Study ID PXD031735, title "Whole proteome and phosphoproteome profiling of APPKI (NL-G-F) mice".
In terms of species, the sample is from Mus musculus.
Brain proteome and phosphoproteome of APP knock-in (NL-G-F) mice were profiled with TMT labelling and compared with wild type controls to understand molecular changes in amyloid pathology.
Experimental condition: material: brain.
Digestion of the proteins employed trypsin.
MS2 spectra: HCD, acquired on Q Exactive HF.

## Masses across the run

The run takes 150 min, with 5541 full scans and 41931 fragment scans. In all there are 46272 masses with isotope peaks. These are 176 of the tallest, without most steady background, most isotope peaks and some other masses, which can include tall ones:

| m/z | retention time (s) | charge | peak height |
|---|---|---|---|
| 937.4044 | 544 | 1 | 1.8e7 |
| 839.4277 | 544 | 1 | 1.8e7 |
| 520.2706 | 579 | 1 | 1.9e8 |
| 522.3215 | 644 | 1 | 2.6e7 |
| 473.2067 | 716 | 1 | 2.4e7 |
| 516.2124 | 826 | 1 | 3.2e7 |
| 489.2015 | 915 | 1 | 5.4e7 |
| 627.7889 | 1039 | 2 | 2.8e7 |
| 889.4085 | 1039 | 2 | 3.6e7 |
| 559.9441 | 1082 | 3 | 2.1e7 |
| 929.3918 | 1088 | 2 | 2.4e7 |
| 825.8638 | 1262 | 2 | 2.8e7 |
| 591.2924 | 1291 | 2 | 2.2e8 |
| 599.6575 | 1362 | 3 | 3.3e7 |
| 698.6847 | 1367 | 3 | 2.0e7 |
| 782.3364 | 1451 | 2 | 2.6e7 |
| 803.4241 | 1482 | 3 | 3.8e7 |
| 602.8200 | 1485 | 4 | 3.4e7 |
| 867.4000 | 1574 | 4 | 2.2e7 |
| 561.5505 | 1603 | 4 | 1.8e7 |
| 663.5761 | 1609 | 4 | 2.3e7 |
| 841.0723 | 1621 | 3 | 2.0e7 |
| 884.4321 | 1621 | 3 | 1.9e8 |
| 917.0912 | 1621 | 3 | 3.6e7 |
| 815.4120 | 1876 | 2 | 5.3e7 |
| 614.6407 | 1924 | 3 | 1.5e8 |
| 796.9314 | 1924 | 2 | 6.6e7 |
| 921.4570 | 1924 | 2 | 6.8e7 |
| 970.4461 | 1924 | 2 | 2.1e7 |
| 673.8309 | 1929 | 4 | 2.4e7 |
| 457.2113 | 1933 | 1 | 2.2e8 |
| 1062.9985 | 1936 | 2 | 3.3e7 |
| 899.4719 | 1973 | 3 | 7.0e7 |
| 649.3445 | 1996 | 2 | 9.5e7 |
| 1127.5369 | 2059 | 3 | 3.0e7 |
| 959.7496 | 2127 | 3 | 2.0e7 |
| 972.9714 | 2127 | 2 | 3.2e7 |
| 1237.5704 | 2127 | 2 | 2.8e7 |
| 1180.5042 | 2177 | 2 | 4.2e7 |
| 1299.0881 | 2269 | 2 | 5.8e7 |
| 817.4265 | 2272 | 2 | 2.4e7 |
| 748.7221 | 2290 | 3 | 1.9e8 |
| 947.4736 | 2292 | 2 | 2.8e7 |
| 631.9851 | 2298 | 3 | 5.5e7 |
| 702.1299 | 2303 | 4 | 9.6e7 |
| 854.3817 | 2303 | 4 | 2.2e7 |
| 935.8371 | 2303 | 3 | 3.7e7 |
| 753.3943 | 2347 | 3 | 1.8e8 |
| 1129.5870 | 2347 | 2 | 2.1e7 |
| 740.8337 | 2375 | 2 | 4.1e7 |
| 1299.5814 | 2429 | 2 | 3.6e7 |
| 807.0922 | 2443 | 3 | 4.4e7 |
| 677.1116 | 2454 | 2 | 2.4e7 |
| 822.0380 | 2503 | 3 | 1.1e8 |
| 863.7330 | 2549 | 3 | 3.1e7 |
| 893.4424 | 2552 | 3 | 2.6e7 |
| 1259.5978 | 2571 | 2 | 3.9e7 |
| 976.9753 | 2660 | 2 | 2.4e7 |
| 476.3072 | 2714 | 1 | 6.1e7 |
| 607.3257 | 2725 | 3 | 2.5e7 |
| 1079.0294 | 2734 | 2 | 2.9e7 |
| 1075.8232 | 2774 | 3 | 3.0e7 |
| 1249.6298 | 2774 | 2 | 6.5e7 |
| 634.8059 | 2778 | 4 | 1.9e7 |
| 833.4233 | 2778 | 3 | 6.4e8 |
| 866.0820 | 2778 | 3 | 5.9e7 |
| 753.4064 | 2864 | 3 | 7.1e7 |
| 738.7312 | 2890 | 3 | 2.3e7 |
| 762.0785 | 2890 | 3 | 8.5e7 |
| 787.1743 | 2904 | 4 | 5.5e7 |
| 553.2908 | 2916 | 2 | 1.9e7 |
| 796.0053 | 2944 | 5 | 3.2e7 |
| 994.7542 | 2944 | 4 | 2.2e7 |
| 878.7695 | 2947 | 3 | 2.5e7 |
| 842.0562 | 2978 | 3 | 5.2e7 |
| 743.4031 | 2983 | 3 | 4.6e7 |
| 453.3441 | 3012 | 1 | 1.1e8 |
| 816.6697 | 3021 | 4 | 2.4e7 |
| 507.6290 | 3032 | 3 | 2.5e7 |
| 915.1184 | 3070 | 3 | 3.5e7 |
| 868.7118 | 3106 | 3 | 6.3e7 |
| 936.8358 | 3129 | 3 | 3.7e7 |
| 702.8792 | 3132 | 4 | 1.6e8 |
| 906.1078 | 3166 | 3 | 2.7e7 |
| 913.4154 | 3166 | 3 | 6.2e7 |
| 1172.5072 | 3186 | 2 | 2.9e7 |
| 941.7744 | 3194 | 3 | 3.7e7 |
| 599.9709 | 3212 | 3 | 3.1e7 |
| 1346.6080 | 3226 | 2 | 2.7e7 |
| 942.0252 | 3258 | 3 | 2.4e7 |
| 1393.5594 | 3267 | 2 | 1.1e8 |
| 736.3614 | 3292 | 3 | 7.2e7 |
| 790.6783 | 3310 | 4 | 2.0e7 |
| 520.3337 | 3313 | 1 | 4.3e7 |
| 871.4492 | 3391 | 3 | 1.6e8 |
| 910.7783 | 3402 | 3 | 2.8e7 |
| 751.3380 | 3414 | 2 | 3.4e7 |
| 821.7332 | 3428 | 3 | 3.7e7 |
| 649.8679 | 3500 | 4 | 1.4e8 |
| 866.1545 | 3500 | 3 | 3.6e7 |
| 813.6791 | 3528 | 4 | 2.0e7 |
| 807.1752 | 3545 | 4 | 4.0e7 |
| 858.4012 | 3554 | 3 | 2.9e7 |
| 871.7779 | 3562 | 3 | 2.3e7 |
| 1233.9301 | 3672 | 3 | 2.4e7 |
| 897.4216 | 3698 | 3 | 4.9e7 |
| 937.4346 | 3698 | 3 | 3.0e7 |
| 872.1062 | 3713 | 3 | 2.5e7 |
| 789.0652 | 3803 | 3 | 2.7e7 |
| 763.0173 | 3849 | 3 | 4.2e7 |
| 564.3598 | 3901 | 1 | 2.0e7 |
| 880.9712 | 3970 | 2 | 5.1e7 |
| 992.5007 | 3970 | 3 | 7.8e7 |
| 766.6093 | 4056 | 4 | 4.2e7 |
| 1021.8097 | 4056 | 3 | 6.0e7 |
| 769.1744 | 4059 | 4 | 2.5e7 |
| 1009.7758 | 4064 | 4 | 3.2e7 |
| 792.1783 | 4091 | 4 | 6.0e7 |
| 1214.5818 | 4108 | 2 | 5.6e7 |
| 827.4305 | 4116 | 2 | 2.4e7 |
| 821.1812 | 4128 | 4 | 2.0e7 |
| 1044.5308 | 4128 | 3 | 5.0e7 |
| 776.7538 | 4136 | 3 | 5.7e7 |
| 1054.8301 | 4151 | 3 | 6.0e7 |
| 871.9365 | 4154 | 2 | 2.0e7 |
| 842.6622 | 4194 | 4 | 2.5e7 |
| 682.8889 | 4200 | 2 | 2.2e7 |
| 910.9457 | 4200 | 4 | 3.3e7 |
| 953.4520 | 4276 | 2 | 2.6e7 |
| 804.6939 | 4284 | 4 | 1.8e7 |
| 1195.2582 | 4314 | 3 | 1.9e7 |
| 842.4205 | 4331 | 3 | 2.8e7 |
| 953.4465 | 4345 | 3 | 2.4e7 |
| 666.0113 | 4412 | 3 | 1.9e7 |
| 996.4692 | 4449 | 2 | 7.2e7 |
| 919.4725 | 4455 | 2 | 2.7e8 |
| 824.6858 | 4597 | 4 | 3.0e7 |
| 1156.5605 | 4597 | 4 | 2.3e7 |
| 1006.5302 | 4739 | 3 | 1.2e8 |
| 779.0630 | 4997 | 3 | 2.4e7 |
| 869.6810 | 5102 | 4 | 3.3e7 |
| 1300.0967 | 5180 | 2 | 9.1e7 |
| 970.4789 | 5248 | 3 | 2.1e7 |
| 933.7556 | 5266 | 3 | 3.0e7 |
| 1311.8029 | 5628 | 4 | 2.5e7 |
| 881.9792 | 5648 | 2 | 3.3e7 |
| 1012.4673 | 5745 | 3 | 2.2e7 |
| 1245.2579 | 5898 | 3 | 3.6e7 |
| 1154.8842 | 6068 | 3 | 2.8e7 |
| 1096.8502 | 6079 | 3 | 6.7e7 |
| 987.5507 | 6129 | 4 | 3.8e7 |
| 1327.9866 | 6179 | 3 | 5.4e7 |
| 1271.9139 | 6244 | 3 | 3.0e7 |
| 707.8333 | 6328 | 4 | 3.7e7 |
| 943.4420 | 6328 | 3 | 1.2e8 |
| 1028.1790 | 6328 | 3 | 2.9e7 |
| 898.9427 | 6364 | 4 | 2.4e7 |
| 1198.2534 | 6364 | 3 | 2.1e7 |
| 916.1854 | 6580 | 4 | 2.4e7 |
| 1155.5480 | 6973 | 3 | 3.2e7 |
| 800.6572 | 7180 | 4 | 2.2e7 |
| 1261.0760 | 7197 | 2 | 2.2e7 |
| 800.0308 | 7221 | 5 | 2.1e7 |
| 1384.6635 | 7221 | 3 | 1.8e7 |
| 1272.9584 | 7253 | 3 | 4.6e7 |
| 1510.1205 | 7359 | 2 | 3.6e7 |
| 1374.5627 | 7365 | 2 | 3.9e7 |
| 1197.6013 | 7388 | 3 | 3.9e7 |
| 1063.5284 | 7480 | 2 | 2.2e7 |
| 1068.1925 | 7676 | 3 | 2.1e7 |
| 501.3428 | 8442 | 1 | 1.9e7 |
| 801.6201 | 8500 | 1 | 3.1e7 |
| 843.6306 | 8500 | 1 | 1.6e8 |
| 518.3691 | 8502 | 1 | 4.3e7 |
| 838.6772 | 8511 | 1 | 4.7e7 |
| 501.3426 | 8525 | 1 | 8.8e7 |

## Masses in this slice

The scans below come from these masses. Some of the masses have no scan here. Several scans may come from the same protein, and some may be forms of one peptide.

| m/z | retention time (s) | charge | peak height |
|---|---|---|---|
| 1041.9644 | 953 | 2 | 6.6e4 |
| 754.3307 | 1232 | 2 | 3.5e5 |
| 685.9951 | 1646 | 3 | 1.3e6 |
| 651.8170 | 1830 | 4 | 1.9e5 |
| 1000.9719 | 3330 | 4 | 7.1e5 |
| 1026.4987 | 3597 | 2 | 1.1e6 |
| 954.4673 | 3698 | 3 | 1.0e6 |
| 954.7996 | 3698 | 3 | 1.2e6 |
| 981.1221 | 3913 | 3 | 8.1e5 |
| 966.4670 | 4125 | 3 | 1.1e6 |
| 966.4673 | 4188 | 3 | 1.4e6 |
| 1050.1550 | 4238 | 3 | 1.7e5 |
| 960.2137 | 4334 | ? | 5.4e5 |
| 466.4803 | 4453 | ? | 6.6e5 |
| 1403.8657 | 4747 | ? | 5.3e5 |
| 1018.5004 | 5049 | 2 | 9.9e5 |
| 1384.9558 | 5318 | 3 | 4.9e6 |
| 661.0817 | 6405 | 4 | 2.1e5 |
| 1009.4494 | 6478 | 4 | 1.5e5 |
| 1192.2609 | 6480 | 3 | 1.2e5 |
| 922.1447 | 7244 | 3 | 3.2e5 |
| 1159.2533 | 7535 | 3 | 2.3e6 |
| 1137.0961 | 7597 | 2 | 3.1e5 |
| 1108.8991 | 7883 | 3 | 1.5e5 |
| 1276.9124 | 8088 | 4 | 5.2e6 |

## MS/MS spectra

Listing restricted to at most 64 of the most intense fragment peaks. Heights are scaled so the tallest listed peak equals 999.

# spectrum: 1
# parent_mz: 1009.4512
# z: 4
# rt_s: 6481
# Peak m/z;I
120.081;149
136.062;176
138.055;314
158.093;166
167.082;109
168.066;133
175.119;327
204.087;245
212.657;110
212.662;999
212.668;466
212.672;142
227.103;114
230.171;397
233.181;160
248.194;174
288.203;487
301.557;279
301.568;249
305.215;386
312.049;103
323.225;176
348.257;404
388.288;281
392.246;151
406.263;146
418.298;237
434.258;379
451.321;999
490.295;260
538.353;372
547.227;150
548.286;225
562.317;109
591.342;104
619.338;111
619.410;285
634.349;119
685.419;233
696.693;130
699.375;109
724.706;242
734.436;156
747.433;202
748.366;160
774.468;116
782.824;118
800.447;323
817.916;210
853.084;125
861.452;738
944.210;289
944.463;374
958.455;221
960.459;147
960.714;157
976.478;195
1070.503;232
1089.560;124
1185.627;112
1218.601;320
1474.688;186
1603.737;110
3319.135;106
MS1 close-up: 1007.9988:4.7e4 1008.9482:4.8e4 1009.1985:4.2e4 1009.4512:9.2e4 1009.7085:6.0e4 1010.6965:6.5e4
Assigned peaks: 158.093 -> y1-NH3 | 175.119 -> y1 | 288.203 -> y2 | 305.215 -> intact tag | 406.263 -> a1 | 434.258 -> b1 | 548.286 -> y4 | 562.317 -> b3 | 699.375 -> b4 | 748.366 -> y6 | 817.916 -> b10++ | 861.452 -> y7 | 958.455 -> b7 | 976.478 -> y8 | 1089.560 -> y9 | 1218.601 -> y10
Rank 1: [+304.2071]-EAGHGSDK[+304.2071]EDIS[+79.9663]RDT[+79.9663]EGM[+15.9949]DEIDLAEMELR selected as M+2 [highly likely]
Source protein: Plasma membrane calcium-transporting ATPase 4 (Atp2b4, Q6Q477)

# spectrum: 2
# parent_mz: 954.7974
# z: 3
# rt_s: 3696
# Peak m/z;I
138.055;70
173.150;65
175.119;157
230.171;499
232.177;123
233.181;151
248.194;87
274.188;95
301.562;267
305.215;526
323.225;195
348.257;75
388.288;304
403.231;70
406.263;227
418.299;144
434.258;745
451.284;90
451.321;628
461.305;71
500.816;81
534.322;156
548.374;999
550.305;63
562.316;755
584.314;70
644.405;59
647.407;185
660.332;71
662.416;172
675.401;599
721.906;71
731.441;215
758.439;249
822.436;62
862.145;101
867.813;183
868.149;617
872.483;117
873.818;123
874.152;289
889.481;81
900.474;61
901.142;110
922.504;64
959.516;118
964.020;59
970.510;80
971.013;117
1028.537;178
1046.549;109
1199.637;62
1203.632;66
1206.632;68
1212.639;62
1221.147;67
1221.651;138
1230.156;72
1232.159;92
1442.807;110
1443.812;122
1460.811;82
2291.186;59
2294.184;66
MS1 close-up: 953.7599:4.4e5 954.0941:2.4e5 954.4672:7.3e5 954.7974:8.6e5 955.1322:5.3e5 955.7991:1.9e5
Assigned peaks: 305.215 -> intact tag | 406.263 -> a1 | 434.258 -> b1 | 451.321 -> y1 | 500.816 -> y6-H3PO4++ | 534.322 -> a2 | 548.374 -> y2 | 562.316 -> b2 | 584.314 -> y7-H3PO4++ | 644.405 -> y3-H2O | 647.407 -> a3 | 662.416 -> y3 | 675.401 -> b3 | 731.441 -> y4-H3PO4 | 758.439 -> b4-CH4SO | 822.436 -> b4 | 872.483 -> b5-CH4SO | 959.516 -> b6-CH4SO | 1046.549 -> b7-CH4SO
Rank 1: [+304.2071]-EQLM[+15.9949]NSSLGSGTAS[+79.9663]LRS[+79.9663]NPK[+304.2071] selected as M+1 [about even]; alternatively [+304.2071]-EQLM[+15.9949]NS[+79.9663]SLGSGTASLRS[+79.9663]NPK[+304.2071] selected as M+1 [less likely]; alternatively [+304.2071]-EQLM[+15.9949]NSS[+79.9663]LGSGTASLRS[+79.9663]NPK[+304.2071] selected as M+1 [less likely]
Source protein: Disks large homolog 4 (Dlg4, Q62108)

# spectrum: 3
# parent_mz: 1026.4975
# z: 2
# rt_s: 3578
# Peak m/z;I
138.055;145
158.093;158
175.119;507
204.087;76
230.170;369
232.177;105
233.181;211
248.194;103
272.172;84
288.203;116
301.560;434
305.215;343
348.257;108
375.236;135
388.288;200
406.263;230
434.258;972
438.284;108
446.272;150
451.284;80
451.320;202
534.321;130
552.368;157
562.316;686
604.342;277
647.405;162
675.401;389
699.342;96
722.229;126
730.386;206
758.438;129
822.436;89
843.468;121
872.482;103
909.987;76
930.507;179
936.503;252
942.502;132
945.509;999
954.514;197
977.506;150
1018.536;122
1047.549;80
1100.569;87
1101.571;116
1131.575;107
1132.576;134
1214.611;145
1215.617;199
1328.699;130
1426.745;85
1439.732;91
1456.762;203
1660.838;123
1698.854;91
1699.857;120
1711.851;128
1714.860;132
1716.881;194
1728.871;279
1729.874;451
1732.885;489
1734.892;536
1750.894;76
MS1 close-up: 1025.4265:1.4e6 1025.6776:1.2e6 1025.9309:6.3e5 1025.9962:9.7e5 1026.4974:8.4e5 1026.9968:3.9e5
Assigned peaks: 158.093 -> y1-NH3 | 175.119 -> y1 | 288.203 -> y2 | 305.215 -> intact tag | 375.236 -> y3 | 406.263 -> a1 | 434.258 -> b1 | 446.272 -> y4 | 534.321 -> a2 | 562.316 -> b2 | 604.342 -> y6 | 647.405 -> a3 | 675.401 -> b3 | 730.386 -> y8-H3PO4 | 758.438 -> b4-CH4SO | 822.436 -> b4 | 843.468 -> y9-H3PO4 | 872.482 -> b5-CH4SO | 930.507 -> y10-H3PO4 | 1131.575 -> y12-H3PO4 | 1132.576 -> y12-H3PO4 M+1
Rank 1: [+304.2071]-EQLM[+15.9949]NSSLGS[+79.9663]GTASLR selected as M+1 [highly likely]
Source protein: Disks large homolog 4 (Dlg4, Q62108)

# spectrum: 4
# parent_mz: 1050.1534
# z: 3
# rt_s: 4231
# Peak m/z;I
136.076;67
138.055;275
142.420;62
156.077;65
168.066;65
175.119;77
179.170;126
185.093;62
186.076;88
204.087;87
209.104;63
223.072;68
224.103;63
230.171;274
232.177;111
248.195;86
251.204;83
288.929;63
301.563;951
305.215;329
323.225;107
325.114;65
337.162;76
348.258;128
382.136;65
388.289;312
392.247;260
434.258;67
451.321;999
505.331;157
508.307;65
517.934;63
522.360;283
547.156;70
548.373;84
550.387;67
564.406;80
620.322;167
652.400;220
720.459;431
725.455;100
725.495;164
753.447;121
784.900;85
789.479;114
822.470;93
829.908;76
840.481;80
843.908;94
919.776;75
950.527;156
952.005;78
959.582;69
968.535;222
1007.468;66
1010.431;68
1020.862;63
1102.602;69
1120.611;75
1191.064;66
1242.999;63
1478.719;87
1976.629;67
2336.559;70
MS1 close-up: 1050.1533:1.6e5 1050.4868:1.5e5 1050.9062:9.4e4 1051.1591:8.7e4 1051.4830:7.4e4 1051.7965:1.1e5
Assigned peaks: 305.215 -> intact tag | 337.162 -> internal AHQ | 392.247 -> b1 | 451.321 -> y1 | 505.331 -> b2 | 522.360 -> y2 | 652.400 -> b3 | 720.459 -> y4 | 725.455 -> a4 | 753.447 -> b4 | 789.479 -> y5-H3PO4 | 822.470 -> b5-H2O | 840.481 -> b5 | 950.527 -> b6-H2O | 968.535 -> b6 | 1007.468 -> y16++ | 1120.611 -> y8-H3PO4
Rank 1: [+304.2071]-SLFTSQS[+79.9663]SGEGEAHQTTES[+79.9663]PTAK[+304.2071] [about even]; alternatively [+304.2071]-SLFTSQSS[+79.9663]GEGEAHQTTES[+79.9663]PTAK[+304.2071] [less likely]
Source protein: Inactive tyrosine-protein kinase PEAK1 (Peak1, Q69Z38)

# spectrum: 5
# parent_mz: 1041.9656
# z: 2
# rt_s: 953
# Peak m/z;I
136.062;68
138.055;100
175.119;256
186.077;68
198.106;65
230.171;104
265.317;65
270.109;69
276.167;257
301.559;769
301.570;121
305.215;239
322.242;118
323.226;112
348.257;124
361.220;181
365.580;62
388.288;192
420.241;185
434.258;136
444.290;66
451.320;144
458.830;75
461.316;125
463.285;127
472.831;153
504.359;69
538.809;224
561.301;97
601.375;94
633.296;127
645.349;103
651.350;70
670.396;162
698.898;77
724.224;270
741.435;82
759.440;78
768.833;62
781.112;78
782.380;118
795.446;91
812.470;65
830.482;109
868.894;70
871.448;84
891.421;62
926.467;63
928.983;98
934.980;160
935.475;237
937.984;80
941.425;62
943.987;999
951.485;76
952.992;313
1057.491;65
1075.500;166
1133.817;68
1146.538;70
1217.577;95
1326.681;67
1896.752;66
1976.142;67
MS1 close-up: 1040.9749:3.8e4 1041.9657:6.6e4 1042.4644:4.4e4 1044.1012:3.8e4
Assigned peaks: 175.119 -> y1 | 305.215 -> intact tag | 361.220 -> y3 | 461.316 -> b1 | 504.359 -> a2 | 561.301 -> y5 | 601.375 -> b3-H3PO4 | 891.421 -> y9 | 1057.491 -> y11-H2O | 1075.500 -> y11 | 1146.538 -> y12 | 1217.577 -> y13
Rank 1: [+304.2071]-RAS[+79.9663]S[+79.9663]AAPSGSGEAESVR [more likely than not]; alternatively [+304.2071]-RAS[+79.9663]SAAPS[+79.9663]GSGEAESVR [less likely]; alternatively [+304.2071]-RASS[+79.9663]AAPS[+79.9663]GSGEAESVR [less likely]
Source protein: Pantothenate kinase 2, mitochondrial (Pank2, Q7M753)

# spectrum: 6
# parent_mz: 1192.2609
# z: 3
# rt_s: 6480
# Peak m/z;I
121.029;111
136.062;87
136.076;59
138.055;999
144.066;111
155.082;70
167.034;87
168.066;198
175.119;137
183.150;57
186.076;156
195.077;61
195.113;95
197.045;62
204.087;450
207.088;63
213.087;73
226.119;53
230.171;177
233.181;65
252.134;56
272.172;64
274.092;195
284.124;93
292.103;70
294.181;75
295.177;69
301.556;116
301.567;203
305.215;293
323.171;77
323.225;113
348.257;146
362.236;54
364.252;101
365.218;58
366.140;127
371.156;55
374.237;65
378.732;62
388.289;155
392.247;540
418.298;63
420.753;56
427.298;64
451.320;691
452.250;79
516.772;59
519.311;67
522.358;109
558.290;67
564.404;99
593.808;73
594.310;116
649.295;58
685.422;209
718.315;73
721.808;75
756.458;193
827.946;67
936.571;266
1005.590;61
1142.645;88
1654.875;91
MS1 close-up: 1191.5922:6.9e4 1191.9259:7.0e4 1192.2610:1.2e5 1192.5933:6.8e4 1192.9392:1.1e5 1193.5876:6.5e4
Assigned peaks: 284.124 -> internal PDA | 294.181 -> internal PPV | 305.215 -> intact tag | 364.252 -> a1 | 365.218 -> internal PPVA | 392.247 -> b1 | 451.320 -> y1 | 564.404 -> y2 | 649.295 -> internal PDALDH | 685.422 -> b4 | 756.458 -> b5 | 936.571 -> y6 | 1005.590 -> y7-H3PO4 | 1142.645 -> y8-H3PO4
Rank 1: [+304.2071]-SPPVAM[+15.9949]ETASTGMAAVPDALDHS[+79.9663]PSSTLK[+304.2071] selected as M+2 [more likely than not]; alternatively [+304.2071]-SPPVAM[+15.9949]ET[+79.9663]ASTGMAAVPDALDHSPSSTLK[+304.2071] selected as M+2 [less likely]
Source protein: Reticulon-1 (Rtn1, Q8K0T0)

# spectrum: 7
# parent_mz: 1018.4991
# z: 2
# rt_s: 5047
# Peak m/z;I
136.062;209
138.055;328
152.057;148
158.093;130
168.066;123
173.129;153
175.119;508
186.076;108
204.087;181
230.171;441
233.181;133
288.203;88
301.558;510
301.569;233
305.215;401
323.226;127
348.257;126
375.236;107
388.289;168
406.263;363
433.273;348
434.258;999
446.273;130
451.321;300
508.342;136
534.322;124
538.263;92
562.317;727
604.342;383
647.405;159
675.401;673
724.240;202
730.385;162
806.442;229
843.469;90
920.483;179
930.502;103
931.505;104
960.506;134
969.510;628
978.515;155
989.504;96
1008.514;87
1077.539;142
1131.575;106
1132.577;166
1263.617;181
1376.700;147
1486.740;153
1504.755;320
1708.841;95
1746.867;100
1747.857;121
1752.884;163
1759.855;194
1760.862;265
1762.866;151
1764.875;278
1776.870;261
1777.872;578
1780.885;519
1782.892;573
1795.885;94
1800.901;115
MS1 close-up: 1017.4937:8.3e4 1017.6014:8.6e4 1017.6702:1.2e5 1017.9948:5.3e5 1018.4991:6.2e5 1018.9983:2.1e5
Assigned peaks: 158.093 -> y1-NH3 | 175.119 -> y1 | 288.203 -> y2 | 305.215 -> intact tag | 375.236 -> y3 | 406.263 -> a1 | 434.258 -> b1 | 446.273 -> y4 | 534.322 -> a2 | 562.317 -> b2 | 604.342 -> y6 | 647.405 -> a3 | 675.401 -> b3 | 730.385 -> y8-H3PO4 | 806.442 -> b4 | 843.469 -> y9-H3PO4 | 920.483 -> b5 | 930.502 -> y10-H3PO4 | 931.505 -> y10-H3PO4 M+1 | 989.504 -> b6-H2O | 1131.575 -> y12-H3PO4 | 1132.577 -> y12-H3PO4 M+1
Rank 1: [+304.2071]-EQLMNSSLGS[+79.9663]GTASLR selected as M+1 [highly likely]
Source protein: Disks large homolog 4 (Dlg4, Q62108)

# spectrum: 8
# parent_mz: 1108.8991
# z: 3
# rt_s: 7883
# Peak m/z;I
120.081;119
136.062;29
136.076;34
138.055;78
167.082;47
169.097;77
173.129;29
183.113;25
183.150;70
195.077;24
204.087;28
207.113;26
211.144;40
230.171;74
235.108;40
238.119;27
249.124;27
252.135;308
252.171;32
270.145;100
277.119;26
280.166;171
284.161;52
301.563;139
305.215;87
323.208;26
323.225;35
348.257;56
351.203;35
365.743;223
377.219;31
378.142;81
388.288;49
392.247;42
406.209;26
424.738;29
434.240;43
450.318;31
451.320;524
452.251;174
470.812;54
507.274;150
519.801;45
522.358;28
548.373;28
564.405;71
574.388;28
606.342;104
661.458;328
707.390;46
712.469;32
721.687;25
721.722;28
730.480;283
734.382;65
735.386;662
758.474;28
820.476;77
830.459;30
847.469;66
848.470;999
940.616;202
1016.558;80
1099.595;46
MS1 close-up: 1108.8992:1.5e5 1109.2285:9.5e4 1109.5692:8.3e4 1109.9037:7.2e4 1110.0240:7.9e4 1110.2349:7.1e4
Assigned peaks: 120.081 -> imm(F) | 169.097 -> internal PA | 183.150 -> internal IP-CO | 207.113 -> internal FS-CO | 211.144 -> internal IP | 235.108 -> internal FS | 249.124 -> internal FE-CO | 252.135 -> internal PAT-H2O | 270.145 -> internal PAT | 277.119 -> internal FE | 305.215 -> intact tag | 365.743 -> y4-H3PO4++ | 378.142 -> internal PLS[+79.9663] | 392.247 -> b1 | 451.320 -> y1 | 470.812 -> y6-H3PO4++ | 507.274 -> b2 | 519.801 -> y6++ | 564.405 -> y2 | 606.342 -> b3 | 661.458 -> y3 | 707.390 -> a4 | 730.480 -> y4-H3PO4 | 735.386 -> b4 | 820.476 -> a5 | 830.459 -> b5-H2O | 848.470 -> b5 | 940.616 -> y6-H3PO4 | 1016.558 -> b7 | 1099.595 -> b8-H2O
Rank 1: [+304.2071]-SDVEIPATVTAFSFEDDSAPLS[+79.9663]PLK[+304.2071] [highly likely]
Source protein: Gamma-adducin (Add3, Q9QYB5)

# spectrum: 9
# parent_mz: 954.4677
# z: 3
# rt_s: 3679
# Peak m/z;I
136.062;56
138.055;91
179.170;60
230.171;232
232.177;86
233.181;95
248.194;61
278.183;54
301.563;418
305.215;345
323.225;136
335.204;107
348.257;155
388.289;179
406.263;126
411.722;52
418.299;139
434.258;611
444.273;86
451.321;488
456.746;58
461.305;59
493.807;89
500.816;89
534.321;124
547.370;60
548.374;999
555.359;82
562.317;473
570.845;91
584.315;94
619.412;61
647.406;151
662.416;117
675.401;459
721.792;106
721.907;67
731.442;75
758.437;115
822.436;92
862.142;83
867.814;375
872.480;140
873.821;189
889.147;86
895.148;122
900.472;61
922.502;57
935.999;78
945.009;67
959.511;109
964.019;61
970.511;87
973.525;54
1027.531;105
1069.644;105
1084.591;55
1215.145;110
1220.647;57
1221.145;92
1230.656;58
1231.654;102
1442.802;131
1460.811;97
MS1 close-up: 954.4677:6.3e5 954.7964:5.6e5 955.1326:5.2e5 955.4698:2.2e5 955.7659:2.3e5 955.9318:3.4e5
Assigned peaks: 305.215 -> intact tag | 406.263 -> a1 | 434.258 -> b1 | 444.273 -> y5-H3PO4++ | 451.321 -> y1 | 500.816 -> y6-H3PO4++ | 534.321 -> a2 | 548.374 -> y2 | 562.317 -> b2 | 584.315 -> y7-H3PO4++ | 647.406 -> a3 | 662.416 -> y3 | 675.401 -> b3 | 731.442 -> y4-H3PO4 | 758.437 -> b4-CH4SO | 822.436 -> b4 | 872.480 -> b5-CH4SO | 959.511 -> b6-CH4SO
Rank 1: [+304.2071]-EQLM[+15.9949]NSSLGSGTAS[+79.9663]LRS[+79.9663]NPK[+304.2071] [about even]; alternatively [+304.2071]-EQLM[+15.9949]NS[+79.9663]SLGSGTASLRS[+79.9663]NPK[+304.2071] [less likely]; alternatively [+304.2071]-EQLM[+15.9949]NSS[+79.9663]LGSGTASLRS[+79.9663]NPK[+304.2071] [less likely]
Source protein: Disks large homolog 4 (Dlg4, Q62108)

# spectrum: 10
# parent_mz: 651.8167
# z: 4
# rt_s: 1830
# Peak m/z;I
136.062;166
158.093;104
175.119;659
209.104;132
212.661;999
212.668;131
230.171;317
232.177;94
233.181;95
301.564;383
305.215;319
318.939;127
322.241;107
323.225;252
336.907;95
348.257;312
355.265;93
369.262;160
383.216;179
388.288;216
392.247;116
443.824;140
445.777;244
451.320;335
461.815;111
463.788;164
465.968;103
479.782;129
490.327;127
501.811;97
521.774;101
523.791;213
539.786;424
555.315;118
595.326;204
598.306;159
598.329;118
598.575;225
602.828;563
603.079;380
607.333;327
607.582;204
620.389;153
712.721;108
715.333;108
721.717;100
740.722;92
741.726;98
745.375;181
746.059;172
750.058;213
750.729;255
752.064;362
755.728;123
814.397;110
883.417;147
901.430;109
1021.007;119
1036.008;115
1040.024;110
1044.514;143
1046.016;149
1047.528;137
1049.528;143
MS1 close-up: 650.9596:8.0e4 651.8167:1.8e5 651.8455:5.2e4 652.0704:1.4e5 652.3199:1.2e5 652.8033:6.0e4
Assigned peaks: 158.093 -> y1-NH3 | 175.119 -> y1 | 305.215 -> intact tag | 369.262 -> b1++ | 383.216 -> y3 | 490.327 -> b3++ | 598.306 -> y5 | 745.375 -> y6 | 814.397 -> y7-H3PO4 | 901.430 -> y8-H3PO4
Rank 1: [+304.2071]-K[+304.2071]LESSES[+79.9663]RSS[+79.9663]FSQHAR [less likely]; alternatively [+304.2071]-K[+304.2071]LESS[+79.9663]ESRSS[+79.9663]FSQHAR [less likely]; alternatively [+304.2071]-K[+304.2071]LES[+79.9663]SESRSS[+79.9663]FSQHAR [less likely]; alternatively [+304.2071]-K[+304.2071]LESSES[+79.9663]RS[+79.9663]SFSQHAR [less likely]
Source protein: Prelamin-A/C (Lmna, P48678), if the peptide is right

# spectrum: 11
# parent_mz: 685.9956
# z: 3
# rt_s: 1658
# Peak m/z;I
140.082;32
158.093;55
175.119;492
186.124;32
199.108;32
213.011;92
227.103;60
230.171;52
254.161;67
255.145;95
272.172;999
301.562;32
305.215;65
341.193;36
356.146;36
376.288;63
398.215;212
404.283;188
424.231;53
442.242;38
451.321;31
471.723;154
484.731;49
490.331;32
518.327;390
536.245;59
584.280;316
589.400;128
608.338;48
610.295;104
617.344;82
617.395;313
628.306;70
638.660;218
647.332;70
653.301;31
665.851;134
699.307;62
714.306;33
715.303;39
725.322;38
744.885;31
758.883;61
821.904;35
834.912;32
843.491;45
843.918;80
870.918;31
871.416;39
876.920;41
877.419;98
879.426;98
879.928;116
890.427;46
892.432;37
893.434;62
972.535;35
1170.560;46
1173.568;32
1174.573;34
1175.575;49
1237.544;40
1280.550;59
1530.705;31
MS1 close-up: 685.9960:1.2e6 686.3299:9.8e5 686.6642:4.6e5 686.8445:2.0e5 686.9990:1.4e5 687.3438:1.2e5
Assigned peaks: 158.093 -> y1-NH3 | 175.119 -> y1 | 199.108 -> internal PE-CO | 227.103 -> internal PE | 254.161 -> y2-H2O | 255.145 -> y2-NH3 | 272.172 -> y2 | 305.215 -> intact tag | 341.193 -> y3-H3PO4 | 356.146 -> internal PEE | 376.288 -> a1 | 404.283 -> b1 | 442.242 -> y4-H3PO4 | 490.331 -> a2 | 518.327 -> b2 | 589.400 -> a3 | 608.338 -> b8++ | 617.395 -> b3 | 628.306 -> y6-H3PO4 | 843.491 -> b5 | 972.535 -> b6
Rank 1: [+304.2071]-VNVPEESRNGETS[+79.9663]PR selected as M+1 [more likely than not]
Source protein: Gamma-adducin (Add3, Q9QYB5), if the peptide is right

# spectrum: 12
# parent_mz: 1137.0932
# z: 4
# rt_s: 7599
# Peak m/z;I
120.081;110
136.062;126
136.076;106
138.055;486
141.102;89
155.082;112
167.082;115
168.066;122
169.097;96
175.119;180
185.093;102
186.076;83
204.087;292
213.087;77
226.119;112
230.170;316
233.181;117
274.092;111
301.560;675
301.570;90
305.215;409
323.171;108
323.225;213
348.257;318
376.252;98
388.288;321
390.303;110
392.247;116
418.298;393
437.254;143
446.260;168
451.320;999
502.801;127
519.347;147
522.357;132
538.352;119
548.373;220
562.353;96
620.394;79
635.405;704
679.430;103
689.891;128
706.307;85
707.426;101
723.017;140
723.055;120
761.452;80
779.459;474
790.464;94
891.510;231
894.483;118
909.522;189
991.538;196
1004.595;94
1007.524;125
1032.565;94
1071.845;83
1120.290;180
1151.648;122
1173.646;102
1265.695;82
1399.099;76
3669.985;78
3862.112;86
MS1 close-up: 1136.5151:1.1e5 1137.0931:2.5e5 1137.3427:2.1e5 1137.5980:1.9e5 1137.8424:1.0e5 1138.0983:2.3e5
Assigned peaks: 305.215 -> intact tag | 390.303 -> a1 | 418.298 -> b1 | 451.320 -> y1 | 519.347 -> b2 | 538.352 -> y2 | 620.394 -> b3 | 635.405 -> y3 | 679.430 -> a4 | 707.426 -> b4 | 761.452 -> y5-H2O | 779.459 -> y5 | 790.464 -> b5-H2O | 891.510 -> b6-H2O | 894.483 -> y6 | 909.522 -> b6 | 991.538 -> y7 | 1004.595 -> b7-H2O | 1007.524 -> y16-H3PO4++ | 1151.648 -> b8 | 1173.646 -> y9-H3PO4 | 1265.695 -> b9
Rank 1: [+304.2071]-LTTSTTIENIEITIK[+304.2071]S[+79.9663]PERTEEVLS[+79.9663]PDGSPSK[+304.2071] [more likely than not]; alternatively [+304.2071]-LTTSTTIENIEIT[+79.9663]IK[+304.2071]SPERTEEVLS[+79.9663]PDGSPSK[+304.2071] [less likely]
Source protein: Gamma-adducin (Add3, Q9QYB5)

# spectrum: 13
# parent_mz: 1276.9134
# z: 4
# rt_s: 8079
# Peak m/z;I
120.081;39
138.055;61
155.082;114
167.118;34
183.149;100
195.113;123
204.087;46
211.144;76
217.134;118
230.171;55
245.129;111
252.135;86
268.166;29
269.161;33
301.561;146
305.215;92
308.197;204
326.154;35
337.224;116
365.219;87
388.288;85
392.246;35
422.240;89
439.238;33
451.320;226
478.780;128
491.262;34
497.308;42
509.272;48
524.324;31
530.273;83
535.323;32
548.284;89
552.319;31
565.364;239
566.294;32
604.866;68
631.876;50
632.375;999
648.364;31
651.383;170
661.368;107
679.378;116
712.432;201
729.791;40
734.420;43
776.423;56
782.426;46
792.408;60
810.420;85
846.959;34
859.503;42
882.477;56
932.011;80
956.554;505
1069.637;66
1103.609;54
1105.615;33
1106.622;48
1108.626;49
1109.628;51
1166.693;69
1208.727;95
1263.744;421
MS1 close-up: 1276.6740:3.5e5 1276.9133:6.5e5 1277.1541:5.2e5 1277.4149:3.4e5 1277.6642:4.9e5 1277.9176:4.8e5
Assigned peaks: 120.081 -> imm(F) | 155.082 -> internal PG | 167.118 -> internal PP-CO | 183.149 -> internal IP-CO | 195.113 -> internal PP | 211.144 -> internal IP | 217.134 -> internal PF-CO | 245.129 -> internal PF | 252.135 -> internal PGP | 268.166 -> internal IPG | 305.215 -> intact tag | 308.197 -> internal PPL | 326.154 -> internal MPP | 365.219 -> internal IPGP | 392.246 -> b1 | 422.240 -> internal PGPLG | 439.238 -> internal LMPP | 451.320 -> y1 | 478.780 -> y5++ | 509.272 -> internal PGPLGS | 535.323 -> y6++ | 552.319 -> internal PPLPF | 565.364 -> y2 | 604.866 -> b5++ | 632.375 -> y8++ | 648.364 -> b3 | 712.432 -> y3 | 776.423 -> b4 | 846.959 -> b9++ | 859.503 -> y4 | 882.477 -> b10++ | 932.011 -> b11++ | 956.554 -> y5 | 1069.637 -> y6 | 1166.693 -> y7 | 1208.727 -> b5 | 1263.744 -> y8
Rank 1: [+304.2071]-SQQQK[+304.2071]PEEEAVSSSQS[+79.9663]PTATEIPGPLGSGLMPPLPFFNK[+304.2071] selected as M+1 [about even]; alternatively [+304.2071]-SQQQK[+304.2071]PEEEAVSSSQSPTATEIPGPLGS[+79.9663]GLMPPLPFFNK[+304.2071] selected as M+1 [less likely]; alternatively [+304.2071]-SQQQK[+304.2071]PEEEAVSSS[+79.9663]QSPTATEIPGPLGSGLMPPLPFFNK[+304.2071] selected as M+1 [less likely]; alternatively [+304.2071]-SQQQK[+304.2071]PEEEAVSS[+79.9663]SQSPTATEIPGPLGSGLMPPLPFFNK[+304.2071] selected as M+1 [less likely]
Source protein: Reticulon-1 (Rtn1, Q8K0T0), if the peptide is right

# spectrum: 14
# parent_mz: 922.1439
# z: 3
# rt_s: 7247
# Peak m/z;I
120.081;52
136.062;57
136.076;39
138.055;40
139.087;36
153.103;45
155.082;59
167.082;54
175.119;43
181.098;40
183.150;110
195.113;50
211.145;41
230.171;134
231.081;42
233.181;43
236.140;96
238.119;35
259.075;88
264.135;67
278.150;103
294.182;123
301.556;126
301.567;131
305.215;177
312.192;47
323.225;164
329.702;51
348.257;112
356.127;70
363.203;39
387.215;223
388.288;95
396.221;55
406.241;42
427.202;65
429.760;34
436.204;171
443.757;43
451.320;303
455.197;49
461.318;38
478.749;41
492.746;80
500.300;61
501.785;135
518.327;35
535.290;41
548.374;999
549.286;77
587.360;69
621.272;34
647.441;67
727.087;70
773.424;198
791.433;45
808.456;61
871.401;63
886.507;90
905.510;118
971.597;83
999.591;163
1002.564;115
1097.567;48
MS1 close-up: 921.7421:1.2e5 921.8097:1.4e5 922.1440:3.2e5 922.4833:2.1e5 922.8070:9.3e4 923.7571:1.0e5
Assigned peaks: 183.150 -> internal IP-CO | 195.113 -> internal PP | 211.145 -> internal IP | 231.081 -> internal PC[+58.0055]-CO | 259.075 -> internal PC[+58.0055] | 294.182 -> b3-H3PO4++ | 305.215 -> intact tag | 312.192 -> internal PLT | 329.702 -> b4-H3PO4++ | 356.127 -> internal PPC[+58.0055] | 387.215 -> b5-H3PO4++ | 396.221 -> y4-NH3++ | 427.202 -> b5-H2O++ | 436.204 -> b5++ | 443.757 -> b6-H3PO4++ | 451.320 -> y1 | 455.197 -> internal PPC[+58.0055]V | 461.318 -> b1 | 492.746 -> b6++ | 500.300 -> b7-H3PO4++ | 501.785 -> y6++ | 548.374 -> y2 | 549.286 -> b7++ | 587.360 -> b3-H3PO4 | 647.441 -> y3 | 773.424 -> b5-H3PO4 | 791.433 -> y4-NH3 | 808.456 -> y4 | 871.401 -> b5 | 886.507 -> b6-H3PO4 | 905.510 -> y5 | 999.591 -> b7-H3PO4 | 1002.564 -> y6 | 1097.567 -> b7
Rank 1: [+304.2071]-RGS[+79.9663]ADIIPLTATT[+79.9663]PPC[+58.0055]VPK[+304.2071] selected as M+1 [about even]; alternatively [+304.2071]-RGS[+79.9663]ADIIPLT[+79.9663]ATTPPC[+58.0055]VPK[+304.2071] selected as M+1 [less likely]; alternatively [+304.2071]-RGS[+79.9663]ADIIPLTAT[+79.9663]TPPC[+58.0055]VPK[+304.2071] selected as M+1 [less likely]
Source protein: SH3 and PX domain-containing protein 2A (Sh3pxd2a, O89032)

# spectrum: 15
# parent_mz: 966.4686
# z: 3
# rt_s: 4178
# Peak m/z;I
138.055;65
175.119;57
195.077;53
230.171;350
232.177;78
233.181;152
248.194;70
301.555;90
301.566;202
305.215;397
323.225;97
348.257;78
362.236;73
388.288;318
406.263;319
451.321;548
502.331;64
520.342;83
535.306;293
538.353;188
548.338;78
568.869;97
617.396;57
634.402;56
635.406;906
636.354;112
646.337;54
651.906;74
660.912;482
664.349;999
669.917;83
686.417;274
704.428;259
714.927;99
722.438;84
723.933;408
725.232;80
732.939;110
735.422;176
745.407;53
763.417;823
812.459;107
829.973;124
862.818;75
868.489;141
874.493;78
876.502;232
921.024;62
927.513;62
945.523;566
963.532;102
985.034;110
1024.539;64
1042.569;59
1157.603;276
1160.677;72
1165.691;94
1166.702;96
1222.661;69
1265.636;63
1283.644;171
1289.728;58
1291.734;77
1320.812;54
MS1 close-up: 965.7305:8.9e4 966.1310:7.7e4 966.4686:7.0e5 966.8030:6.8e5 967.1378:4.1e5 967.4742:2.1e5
Assigned peaks: 305.215 -> intact tag | 406.263 -> b1 | 451.321 -> y1 | 520.342 -> y2-H2O | 535.306 -> b2 | 538.353 -> y2 | 568.869 -> y5-H3PO4++ | 617.396 -> y3-H2O | 635.406 -> y3 | 636.354 -> a3 | 646.337 -> b3-H2O | 660.912 -> y7-H3PO4++ | 664.349 -> b3 | 704.428 -> y4-H3PO4 | 735.422 -> a4 | 745.407 -> b4-H2O | 763.417 -> b4 | 876.502 -> b5 | 945.523 -> b6-H3PO4 | 1042.569 -> b7-H3PO4 | 1157.603 -> b8-H3PO4 | 1320.812 -> y7-H3PO4
Rank 1: [+304.2071]-TEEVLS[+79.9663]PDGS[+79.9663]PSK[+304.2071]S[+79.9663]PSK[+304.2071] [highly likely]; alternatively [+304.2071]-TEEVLS[+79.9663]PDGS[+79.9663]PS[+79.9663]K[+304.2071]SPSK[+304.2071] [less likely]
Source protein: Gamma-adducin (Add3, Q9QYB5)

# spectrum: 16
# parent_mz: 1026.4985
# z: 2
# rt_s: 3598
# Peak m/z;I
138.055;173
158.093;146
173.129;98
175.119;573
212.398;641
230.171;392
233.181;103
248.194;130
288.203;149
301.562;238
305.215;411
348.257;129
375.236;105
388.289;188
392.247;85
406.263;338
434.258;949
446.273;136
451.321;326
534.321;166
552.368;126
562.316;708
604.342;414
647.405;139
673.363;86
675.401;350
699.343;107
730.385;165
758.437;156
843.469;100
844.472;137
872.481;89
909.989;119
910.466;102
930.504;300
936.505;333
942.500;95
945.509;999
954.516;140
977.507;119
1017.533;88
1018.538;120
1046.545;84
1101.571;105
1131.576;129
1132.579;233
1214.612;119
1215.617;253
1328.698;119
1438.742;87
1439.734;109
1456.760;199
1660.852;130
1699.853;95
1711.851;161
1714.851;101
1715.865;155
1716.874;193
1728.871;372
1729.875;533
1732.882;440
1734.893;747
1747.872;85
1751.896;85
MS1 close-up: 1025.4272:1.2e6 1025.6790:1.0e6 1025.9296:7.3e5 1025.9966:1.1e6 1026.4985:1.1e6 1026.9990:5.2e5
Assigned peaks: 158.093 -> y1-NH3 | 175.119 -> y1 | 288.203 -> y2 | 305.215 -> intact tag | 375.236 -> y3 | 406.263 -> a1 | 434.258 -> b1 | 446.273 -> y4 | 534.321 -> a2 | 562.316 -> b2 | 604.342 -> y6 | 647.405 -> a3 | 673.363 -> y7-H3PO4 | 675.401 -> b3 | 730.385 -> y8-H3PO4 | 758.437 -> b4-CH4SO | 843.469 -> y9-H3PO4 | 844.472 -> y9-H3PO4 M+1 | 872.481 -> b5-CH4SO | 930.504 -> y10-H3PO4 | 1017.533 -> y11-H3PO4 | 1018.538 -> y11-H3PO4 M+1 | 1046.545 -> b7-CH4SO | 1131.576 -> y12-H3PO4 | 1132.579 -> y12-H3PO4 M+1
Rank 1: [+304.2071]-EQLM[+15.9949]NSSLGS[+79.9663]GTASLR selected as M+1 [highly likely]; alternatively [+304.2071]-EQLM[+15.9949]NSSLGSGT[+79.9663]ASLR selected as M+1 [less likely]
Source protein: Disks large homolog 4 (Dlg4, Q62108)

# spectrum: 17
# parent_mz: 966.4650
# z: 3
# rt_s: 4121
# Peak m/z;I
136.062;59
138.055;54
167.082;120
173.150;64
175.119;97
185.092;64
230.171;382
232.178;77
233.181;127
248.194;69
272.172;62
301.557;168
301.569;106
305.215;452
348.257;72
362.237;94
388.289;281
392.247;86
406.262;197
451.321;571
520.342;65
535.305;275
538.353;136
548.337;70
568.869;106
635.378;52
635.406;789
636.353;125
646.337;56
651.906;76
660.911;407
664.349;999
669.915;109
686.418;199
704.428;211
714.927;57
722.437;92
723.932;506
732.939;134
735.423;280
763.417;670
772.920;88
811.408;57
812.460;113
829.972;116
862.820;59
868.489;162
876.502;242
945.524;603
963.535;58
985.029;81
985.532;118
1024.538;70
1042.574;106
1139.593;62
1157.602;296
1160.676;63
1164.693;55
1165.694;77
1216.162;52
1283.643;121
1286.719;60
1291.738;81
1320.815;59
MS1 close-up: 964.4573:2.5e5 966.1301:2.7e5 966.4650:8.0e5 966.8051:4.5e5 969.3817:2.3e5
Same precursor as scan 15. Shared peaks include that scan's b1, b2, b3, b4, b5, y1, y2 and y3.
Assigned peaks: 167.082 -> internal PS-H2O | 185.092 -> internal PS | 305.215 -> intact tag | 406.262 -> b1 | 451.321 -> y1 | 520.342 -> y2-H2O | 535.305 -> b2 | 538.353 -> y2 | 568.869 -> y5-H3PO4++ | 635.406 -> y3 | 636.353 -> a3 | 646.337 -> b3-H2O | 660.911 -> y7-H3PO4++ | 664.349 -> b3 | 704.428 -> y4-H3PO4 | 735.423 -> a4 | 763.417 -> b4 | 772.920 -> y9-H3PO4++ | 876.502 -> b5 | 945.524 -> b6-H3PO4 | 1042.574 -> b7-H3PO4 | 1157.602 -> b8-H3PO4 | 1320.815 -> y7-H3PO4
Rank 1: [+304.2071]-TEEVLS[+79.9663]PDGS[+79.9663]PSK[+304.2071]S[+79.9663]PSK[+304.2071] [highly likely]; alternatively [+304.2071]-TEEVLS[+79.9663]PDGS[+79.9663]PS[+79.9663]K[+304.2071]SPSK[+304.2071] [less likely]
Source protein: Gamma-adducin (Add3, Q9QYB5)

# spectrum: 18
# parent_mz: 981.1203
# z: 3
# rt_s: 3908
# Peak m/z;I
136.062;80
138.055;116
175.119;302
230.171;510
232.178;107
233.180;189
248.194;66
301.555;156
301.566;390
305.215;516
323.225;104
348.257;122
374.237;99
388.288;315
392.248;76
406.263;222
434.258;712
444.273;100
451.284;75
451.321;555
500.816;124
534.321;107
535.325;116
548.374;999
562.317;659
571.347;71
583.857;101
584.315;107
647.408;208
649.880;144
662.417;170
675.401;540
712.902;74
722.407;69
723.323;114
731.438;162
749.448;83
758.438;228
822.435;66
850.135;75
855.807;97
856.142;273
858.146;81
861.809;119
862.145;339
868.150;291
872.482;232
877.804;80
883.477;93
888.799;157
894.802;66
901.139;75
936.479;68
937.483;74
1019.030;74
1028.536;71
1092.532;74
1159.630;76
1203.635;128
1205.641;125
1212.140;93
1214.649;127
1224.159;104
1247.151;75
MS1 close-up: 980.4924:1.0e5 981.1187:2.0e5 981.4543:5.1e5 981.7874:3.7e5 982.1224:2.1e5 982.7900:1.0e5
Assigned peaks: 305.215 -> intact tag | 406.263 -> a1 | 434.258 -> b1 | 444.273 -> y5-H3PO4++ | 451.321 -> y1 | 500.816 -> y6-H3PO4++ | 534.321 -> a2 | 548.374 -> y2 | 562.317 -> b2 | 584.315 -> y7-H3PO4++ | 647.408 -> a3 | 662.417 -> y3 | 675.401 -> b3 | 731.438 -> y4-H3PO4 | 758.438 -> b4-CH4SO | 822.435 -> b4 | 872.482 -> b5-CH4SO | 936.479 -> b5 | 937.483 -> b5 M+1 | 1092.532 -> b7-H3PO4
Rank 1: [+304.2071]-EQLM[+15.9949]NS[+79.9663]SLGSGTAS[+79.9663]LRS[+79.9663]NPK[+304.2071] [about even]; alternatively [+304.2071]-EQLM[+15.9949]NSS[+79.9663]LGSGTAS[+79.9663]LRS[+79.9663]NPK[+304.2071] [less likely]; alternatively [+304.2071]-EQLM[+15.9949]NSSLGS[+79.9663]GTAS[+79.9663]LRS[+79.9663]NPK[+304.2071] [less likely]; alternatively [+304.2071]-EQLM[+15.9949]NSSLGSGT[+79.9663]AS[+79.9663]LRS[+79.9663]NPK[+304.2071] [less likely]
Source protein: Disks large homolog 4 (Dlg4, Q62108)

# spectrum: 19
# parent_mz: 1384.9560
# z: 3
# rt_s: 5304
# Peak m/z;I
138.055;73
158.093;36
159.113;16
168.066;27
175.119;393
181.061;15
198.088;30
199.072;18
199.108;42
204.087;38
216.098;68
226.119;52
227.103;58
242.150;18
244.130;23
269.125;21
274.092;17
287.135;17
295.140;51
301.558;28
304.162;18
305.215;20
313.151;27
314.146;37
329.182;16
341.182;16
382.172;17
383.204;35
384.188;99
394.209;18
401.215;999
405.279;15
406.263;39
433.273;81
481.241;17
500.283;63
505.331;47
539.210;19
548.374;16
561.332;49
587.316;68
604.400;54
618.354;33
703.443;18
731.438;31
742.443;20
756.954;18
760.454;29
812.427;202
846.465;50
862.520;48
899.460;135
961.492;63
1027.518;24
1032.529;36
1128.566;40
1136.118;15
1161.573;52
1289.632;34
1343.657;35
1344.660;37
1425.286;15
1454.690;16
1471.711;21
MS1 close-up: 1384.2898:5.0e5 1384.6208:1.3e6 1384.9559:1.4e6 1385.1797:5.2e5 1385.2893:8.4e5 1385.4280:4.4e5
Assigned peaks: 158.093 -> y1-NH3 | 175.119 -> y1 | 198.088 -> internal QS-H2O | 199.108 -> internal PE-CO | 216.098 -> internal QS | 226.119 -> internal PQ | 227.103 -> internal PE | 242.150 -> internal QI | 287.135 -> y2-NH3 | 295.140 -> internal QSP-H2O | 304.162 -> y2 | 305.215 -> intact tag | 313.151 -> internal QSP | 329.182 -> internal IQS | 383.204 -> y3-H2O | 384.188 -> y3-NH3 | 401.215 -> y3 | 405.279 -> a1 | 433.273 -> b1 | 500.283 -> y4 | 561.332 -> b2 | 587.316 -> y5 | 618.354 -> b3 | 703.443 -> a4 | 731.438 -> b4 | 812.427 -> y7 | 846.465 -> b5 | 899.460 -> y8 | 961.492 -> b6 | 1027.518 -> y9 | 1032.529 -> b7 | 1128.566 -> y10 | 1161.573 -> b8 | 1289.632 -> b9 | 1343.657 -> y12 | 1344.660 -> y12 M+1 | 1454.690 -> y13-NH3 | 1471.711 -> y13
Rank 1: [+304.2071]-QQGLDDAEQGS[+79.9663]LSDDAASVS[+79.9663]QIQSQTQSPQSVPER selected as M+2 [less likely]; alternatively [+304.2071]-QQGLDDAEQGS[+79.9663]LSDDAAS[+79.9663]VSQIQSQTQSPQSVPER selected as M+2 [less likely]; alternatively [+304.2071]-QQGLDDAEQGSLS[+79.9663]DDAASVS[+79.9663]QIQSQTQSPQSVPER selected as M+2 [less likely]; alternatively [+304.2071]-QQGLDDAEQGS[+79.9663]LS[+79.9663]DDAASVSQIQSQTQSPQSVPER selected as M+2 [less likely]
Source protein: Gamma-adducin (Add3, Q9QYB5), if the peptide is right

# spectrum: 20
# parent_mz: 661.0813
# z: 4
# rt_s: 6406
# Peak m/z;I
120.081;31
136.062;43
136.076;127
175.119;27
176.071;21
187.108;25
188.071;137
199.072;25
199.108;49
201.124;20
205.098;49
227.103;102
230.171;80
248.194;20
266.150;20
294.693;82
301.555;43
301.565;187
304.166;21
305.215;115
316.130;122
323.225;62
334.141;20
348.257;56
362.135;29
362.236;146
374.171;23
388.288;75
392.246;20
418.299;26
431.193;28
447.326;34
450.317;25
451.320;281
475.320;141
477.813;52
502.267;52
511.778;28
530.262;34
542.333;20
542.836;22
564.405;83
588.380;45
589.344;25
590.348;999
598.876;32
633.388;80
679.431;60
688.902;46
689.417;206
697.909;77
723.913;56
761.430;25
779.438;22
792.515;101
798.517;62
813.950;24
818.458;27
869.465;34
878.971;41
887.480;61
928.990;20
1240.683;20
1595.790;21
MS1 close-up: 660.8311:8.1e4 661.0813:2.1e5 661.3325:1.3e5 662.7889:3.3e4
Assigned peaks: 136.076 -> imm(Y) | 294.693 -> y2++ | 305.215 -> intact tag | 362.236 -> b1 | 447.326 -> a2 | 451.320 -> y1 | 475.320 -> b2 | 477.813 -> y5++ | 542.333 -> y6++ | 542.836 -> y6++ M+1 | 588.380 -> y2 | 590.348 -> b3 | 598.876 -> y7++ | 633.388 -> y8-H3PO4++ | 689.417 -> b4 | 697.909 -> y9-H3PO4++ | 779.438 -> y10-H3PO4++ | 798.517 -> y4 | 818.458 -> b5 | 887.480 -> b6-H3PO4
Rank 1: [+304.2071]-GLDVES[+79.9663]YES[+79.9663]LERPLHK[+304.2071] selected as M+1 [almost certain]
Source protein: Inactive tyrosine-protein kinase PEAK1 (Peak1, Q69Z38)

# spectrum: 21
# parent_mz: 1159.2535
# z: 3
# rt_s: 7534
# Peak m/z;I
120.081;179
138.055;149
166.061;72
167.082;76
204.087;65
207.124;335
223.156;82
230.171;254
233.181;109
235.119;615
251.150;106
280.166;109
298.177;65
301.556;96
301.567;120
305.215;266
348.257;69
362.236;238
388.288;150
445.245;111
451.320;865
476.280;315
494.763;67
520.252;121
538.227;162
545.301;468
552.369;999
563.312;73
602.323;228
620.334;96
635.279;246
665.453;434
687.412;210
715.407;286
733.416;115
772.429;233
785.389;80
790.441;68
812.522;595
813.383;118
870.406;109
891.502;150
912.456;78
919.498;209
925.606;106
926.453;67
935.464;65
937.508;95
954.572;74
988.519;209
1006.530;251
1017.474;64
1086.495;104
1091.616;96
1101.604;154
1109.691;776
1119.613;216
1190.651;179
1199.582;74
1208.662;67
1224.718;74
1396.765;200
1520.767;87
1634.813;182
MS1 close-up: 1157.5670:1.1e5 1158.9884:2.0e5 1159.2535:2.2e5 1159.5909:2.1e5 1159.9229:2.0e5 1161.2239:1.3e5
Assigned peaks: 120.081 -> imm(F) | 207.124 -> internal PH-CO | 223.156 -> internal HI-CO | 235.119 -> internal PH | 251.150 -> internal HI | 280.166 -> internal PSI-H2O | 298.177 -> internal PSI | 305.215 -> intact tag | 362.236 -> b1 | 445.245 -> internal PSIF | 451.320 -> y1 | 476.280 -> b2 | 520.252 -> internal PHIGD | 545.301 -> b3-H3PO4 | 552.369 -> y2 | 602.323 -> b4-H3PO4 | 635.279 -> internal PHIGDD | 665.453 -> y3 | 715.407 -> b5-H3PO4 | 772.429 -> b6-H3PO4 | 785.389 -> a5 | 812.522 -> y4 | 813.383 -> b5 | 870.406 -> b6 | 919.498 -> b7-H3PO4 | 925.606 -> y5 | 1006.530 -> b8-H3PO4 | 1017.474 -> b7 | 1086.495 -> b8-H2O | 1109.691 -> y7 | 1119.613 -> b9-H3PO4 | 1190.651 -> b10-H3PO4 | 1199.582 -> b9-H2O | 1224.718 -> y8 | 1396.765 -> y10 | 1520.767 -> b14-H3PO4 | 1634.813 -> b15-H3PO4
Rank 1: [+304.2071]-GNS[+79.9663]GLGFSIAGGTDNPHIGDDPSIFITK[+304.2071] [almost certain]
Source protein: Disks large homolog 4 (Dlg4, Q62108)

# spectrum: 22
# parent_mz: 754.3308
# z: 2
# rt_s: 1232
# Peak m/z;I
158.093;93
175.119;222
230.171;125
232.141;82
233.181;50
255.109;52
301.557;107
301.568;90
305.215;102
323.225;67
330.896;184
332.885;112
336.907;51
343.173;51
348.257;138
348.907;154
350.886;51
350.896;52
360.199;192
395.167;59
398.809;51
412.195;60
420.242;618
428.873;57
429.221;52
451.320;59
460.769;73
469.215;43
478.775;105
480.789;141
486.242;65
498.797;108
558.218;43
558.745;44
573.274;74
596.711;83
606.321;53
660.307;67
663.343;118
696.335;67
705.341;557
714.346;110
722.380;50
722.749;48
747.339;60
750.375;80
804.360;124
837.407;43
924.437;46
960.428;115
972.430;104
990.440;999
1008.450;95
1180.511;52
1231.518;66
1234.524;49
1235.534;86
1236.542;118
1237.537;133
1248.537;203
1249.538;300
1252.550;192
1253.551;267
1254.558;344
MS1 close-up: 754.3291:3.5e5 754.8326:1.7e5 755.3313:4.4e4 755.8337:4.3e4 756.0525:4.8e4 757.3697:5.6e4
Assigned peaks: 158.093 -> y1-NH3 | 175.119 -> y1 | 232.141 -> y2 | 305.215 -> intact tag | 343.173 -> y3-NH3 | 360.199 -> y3 | 420.242 -> b1 | 429.221 -> y4-H3PO4 | 486.242 -> y5-H3PO4 | 573.274 -> y6-H3PO4 | 606.321 -> b2 | 660.307 -> y7-H3PO4 | 663.343 -> b3 | 705.341 -> precursor-H3PO4++ | 722.380 -> a4 | 747.339 -> y8-H3PO4 | 750.375 -> b4 | 804.360 -> y9-H3PO4 | 837.407 -> b5 | 924.437 -> b6 | 990.440 -> y10-H3PO4
Rank 1: [+304.2071]-DWGSSSGS[+79.9663]QGR [almost certain]
Source protein: Disks large homolog 4 (Dlg4, Q62108)

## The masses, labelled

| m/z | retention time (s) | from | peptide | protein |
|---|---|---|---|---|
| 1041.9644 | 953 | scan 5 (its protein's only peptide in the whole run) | [+304.2071]-RAS[+79.9663]S[+79.9663]AAPSGSGEAESVR (site uncertain) | Pank2 (rests on one peptide) |
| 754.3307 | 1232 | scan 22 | [+304.2071]-DWGSSSGS[+79.9663]QGR | Dlg4 |
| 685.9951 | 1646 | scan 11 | [+304.2071]-VNVPEESRNGETS[+79.9663]PR selected as M+1 (uncertain) | Add3, if the peptide is right |
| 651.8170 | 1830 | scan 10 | [+304.2071]-K[+304.2071]LESSES[+79.9663]RSS[+79.9663]FSQHAR (only a guess) | Lmna, if the peptide is right |
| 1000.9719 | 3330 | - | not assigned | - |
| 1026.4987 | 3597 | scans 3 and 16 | [+304.2071]-EQLM[+15.9949]NSSLGS[+79.9663]GTASLR selected as M+1 | Dlg4 |
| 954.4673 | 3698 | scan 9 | [+304.2071]-EQLM[+15.9949]NSSLGSGTAS[+79.9663]LRS[+79.9663]NPK[+304.2071] (site uncertain) | Dlg4 |
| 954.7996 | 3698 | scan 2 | [+304.2071]-EQLM[+15.9949]NSSLGSGTAS[+79.9663]LRS[+79.9663]NPK[+304.2071] selected as M+1 (site uncertain) | Dlg4 |
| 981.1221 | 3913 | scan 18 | [+304.2071]-EQLM[+15.9949]NS[+79.9663]SLGSGTAS[+79.9663]LRS[+79.9663]NPK[+304.2071] (site uncertain) | Dlg4 |
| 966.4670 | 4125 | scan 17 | [+304.2071]-TEEVLS[+79.9663]PDGS[+79.9663]PSK[+304.2071]S[+79.9663]PSK[+304.2071] (site uncertain) | Add3 |
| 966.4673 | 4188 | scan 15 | [+304.2071]-TEEVLS[+79.9663]PDGS[+79.9663]PSK[+304.2071]S[+79.9663]PSK[+304.2071] (site uncertain) | Add3 |
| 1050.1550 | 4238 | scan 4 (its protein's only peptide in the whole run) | [+304.2071]-SLFTSQS[+79.9663]SGEGEAHQTTES[+79.9663]PTAK[+304.2071] (site uncertain) | Peak1 (rests on one peptide) |
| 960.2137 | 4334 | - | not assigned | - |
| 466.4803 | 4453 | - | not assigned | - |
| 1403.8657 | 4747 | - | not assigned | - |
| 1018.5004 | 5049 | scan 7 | [+304.2071]-EQLMNSSLGS[+79.9663]GTASLR selected as M+1 | Dlg4 |
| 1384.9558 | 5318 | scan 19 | [+304.2071]-QQGLDDAEQGS[+79.9663]LSDDAASVS[+79.9663]QIQSQTQSPQSVPER selected as M+2 (only a guess) | Add3, if the peptide is right |
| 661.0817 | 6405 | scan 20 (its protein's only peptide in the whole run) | [+304.2071]-GLDVES[+79.9663]YES[+79.9663]LERPLHK[+304.2071] selected as M+1 | Peak1 (rests on one peptide) |
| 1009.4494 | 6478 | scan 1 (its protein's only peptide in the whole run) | [+304.2071]-EAGHGSDK[+304.2071]EDIS[+79.9663]RDT[+79.9663]EGM[+15.9949]DEIDLAEMELR selected as M+2 | Atp2b4 (rests on one peptide) |
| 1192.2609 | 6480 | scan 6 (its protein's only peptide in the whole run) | [+304.2071]-SPPVAM[+15.9949]ETASTGMAAVPDALDHS[+79.9663]PSSTLK[+304.2071] selected as M+2 (site uncertain) | Rtn1 (rests on one peptide) |
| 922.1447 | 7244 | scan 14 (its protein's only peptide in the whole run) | [+304.2071]-RGS[+79.9663]ADIIPLTATT[+79.9663]PPC[+58.0055]VPK[+304.2071] selected as M+1 (site uncertain) | Sh3pxd2a (rests on one peptide) |
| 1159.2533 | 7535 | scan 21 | [+304.2071]-GNS[+79.9663]GLGFSIAGGTDNPHIGDDPSIFITK[+304.2071] | Dlg4 |
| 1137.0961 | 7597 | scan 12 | [+304.2071]-LTTSTTIENIEITIK[+304.2071]S[+79.9663]PERTEEVLS[+79.9663]PDGSPSK[+304.2071] (site uncertain) | Add3 |
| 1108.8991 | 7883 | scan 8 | [+304.2071]-SDVEIPATVTAFSFEDDSAPLS[+79.9663]PLK[+304.2071] | Add3 |
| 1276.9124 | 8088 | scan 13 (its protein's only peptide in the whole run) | [+304.2071]-SQQQK[+304.2071]PEEEAVSSSQS[+79.9663]PTATEIPGPLGSGLMPPLPFFNK[+304.2071] selected as M+1 (only a guess) | Rtn1, if the peptide is right (rests on one peptide) |

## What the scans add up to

- Scans 2, 3, 7, 9, 16, 18, 21 and 22: 4 peptides of Disks large homolog 4 (Dlg4, Q62108). These scans cover residues 71-98, 409-428 and 506-516 of its 724 residues.
- Scans 4 and 20: 2 peptides of Inactive tyrosine-protein kinase PEAK1 (Peak1, Q69Z38). These scans cover residues 818-840 and 1198-1213 of its 1735 residues.
- Scans 8, 12, 15 and 17: 3 peptides of Gamma-adducin (Add3, Q9QYB5). These scans cover residues 402-426 and 649-684 of its 706 residues. Scans 11 and 19 may belong here too.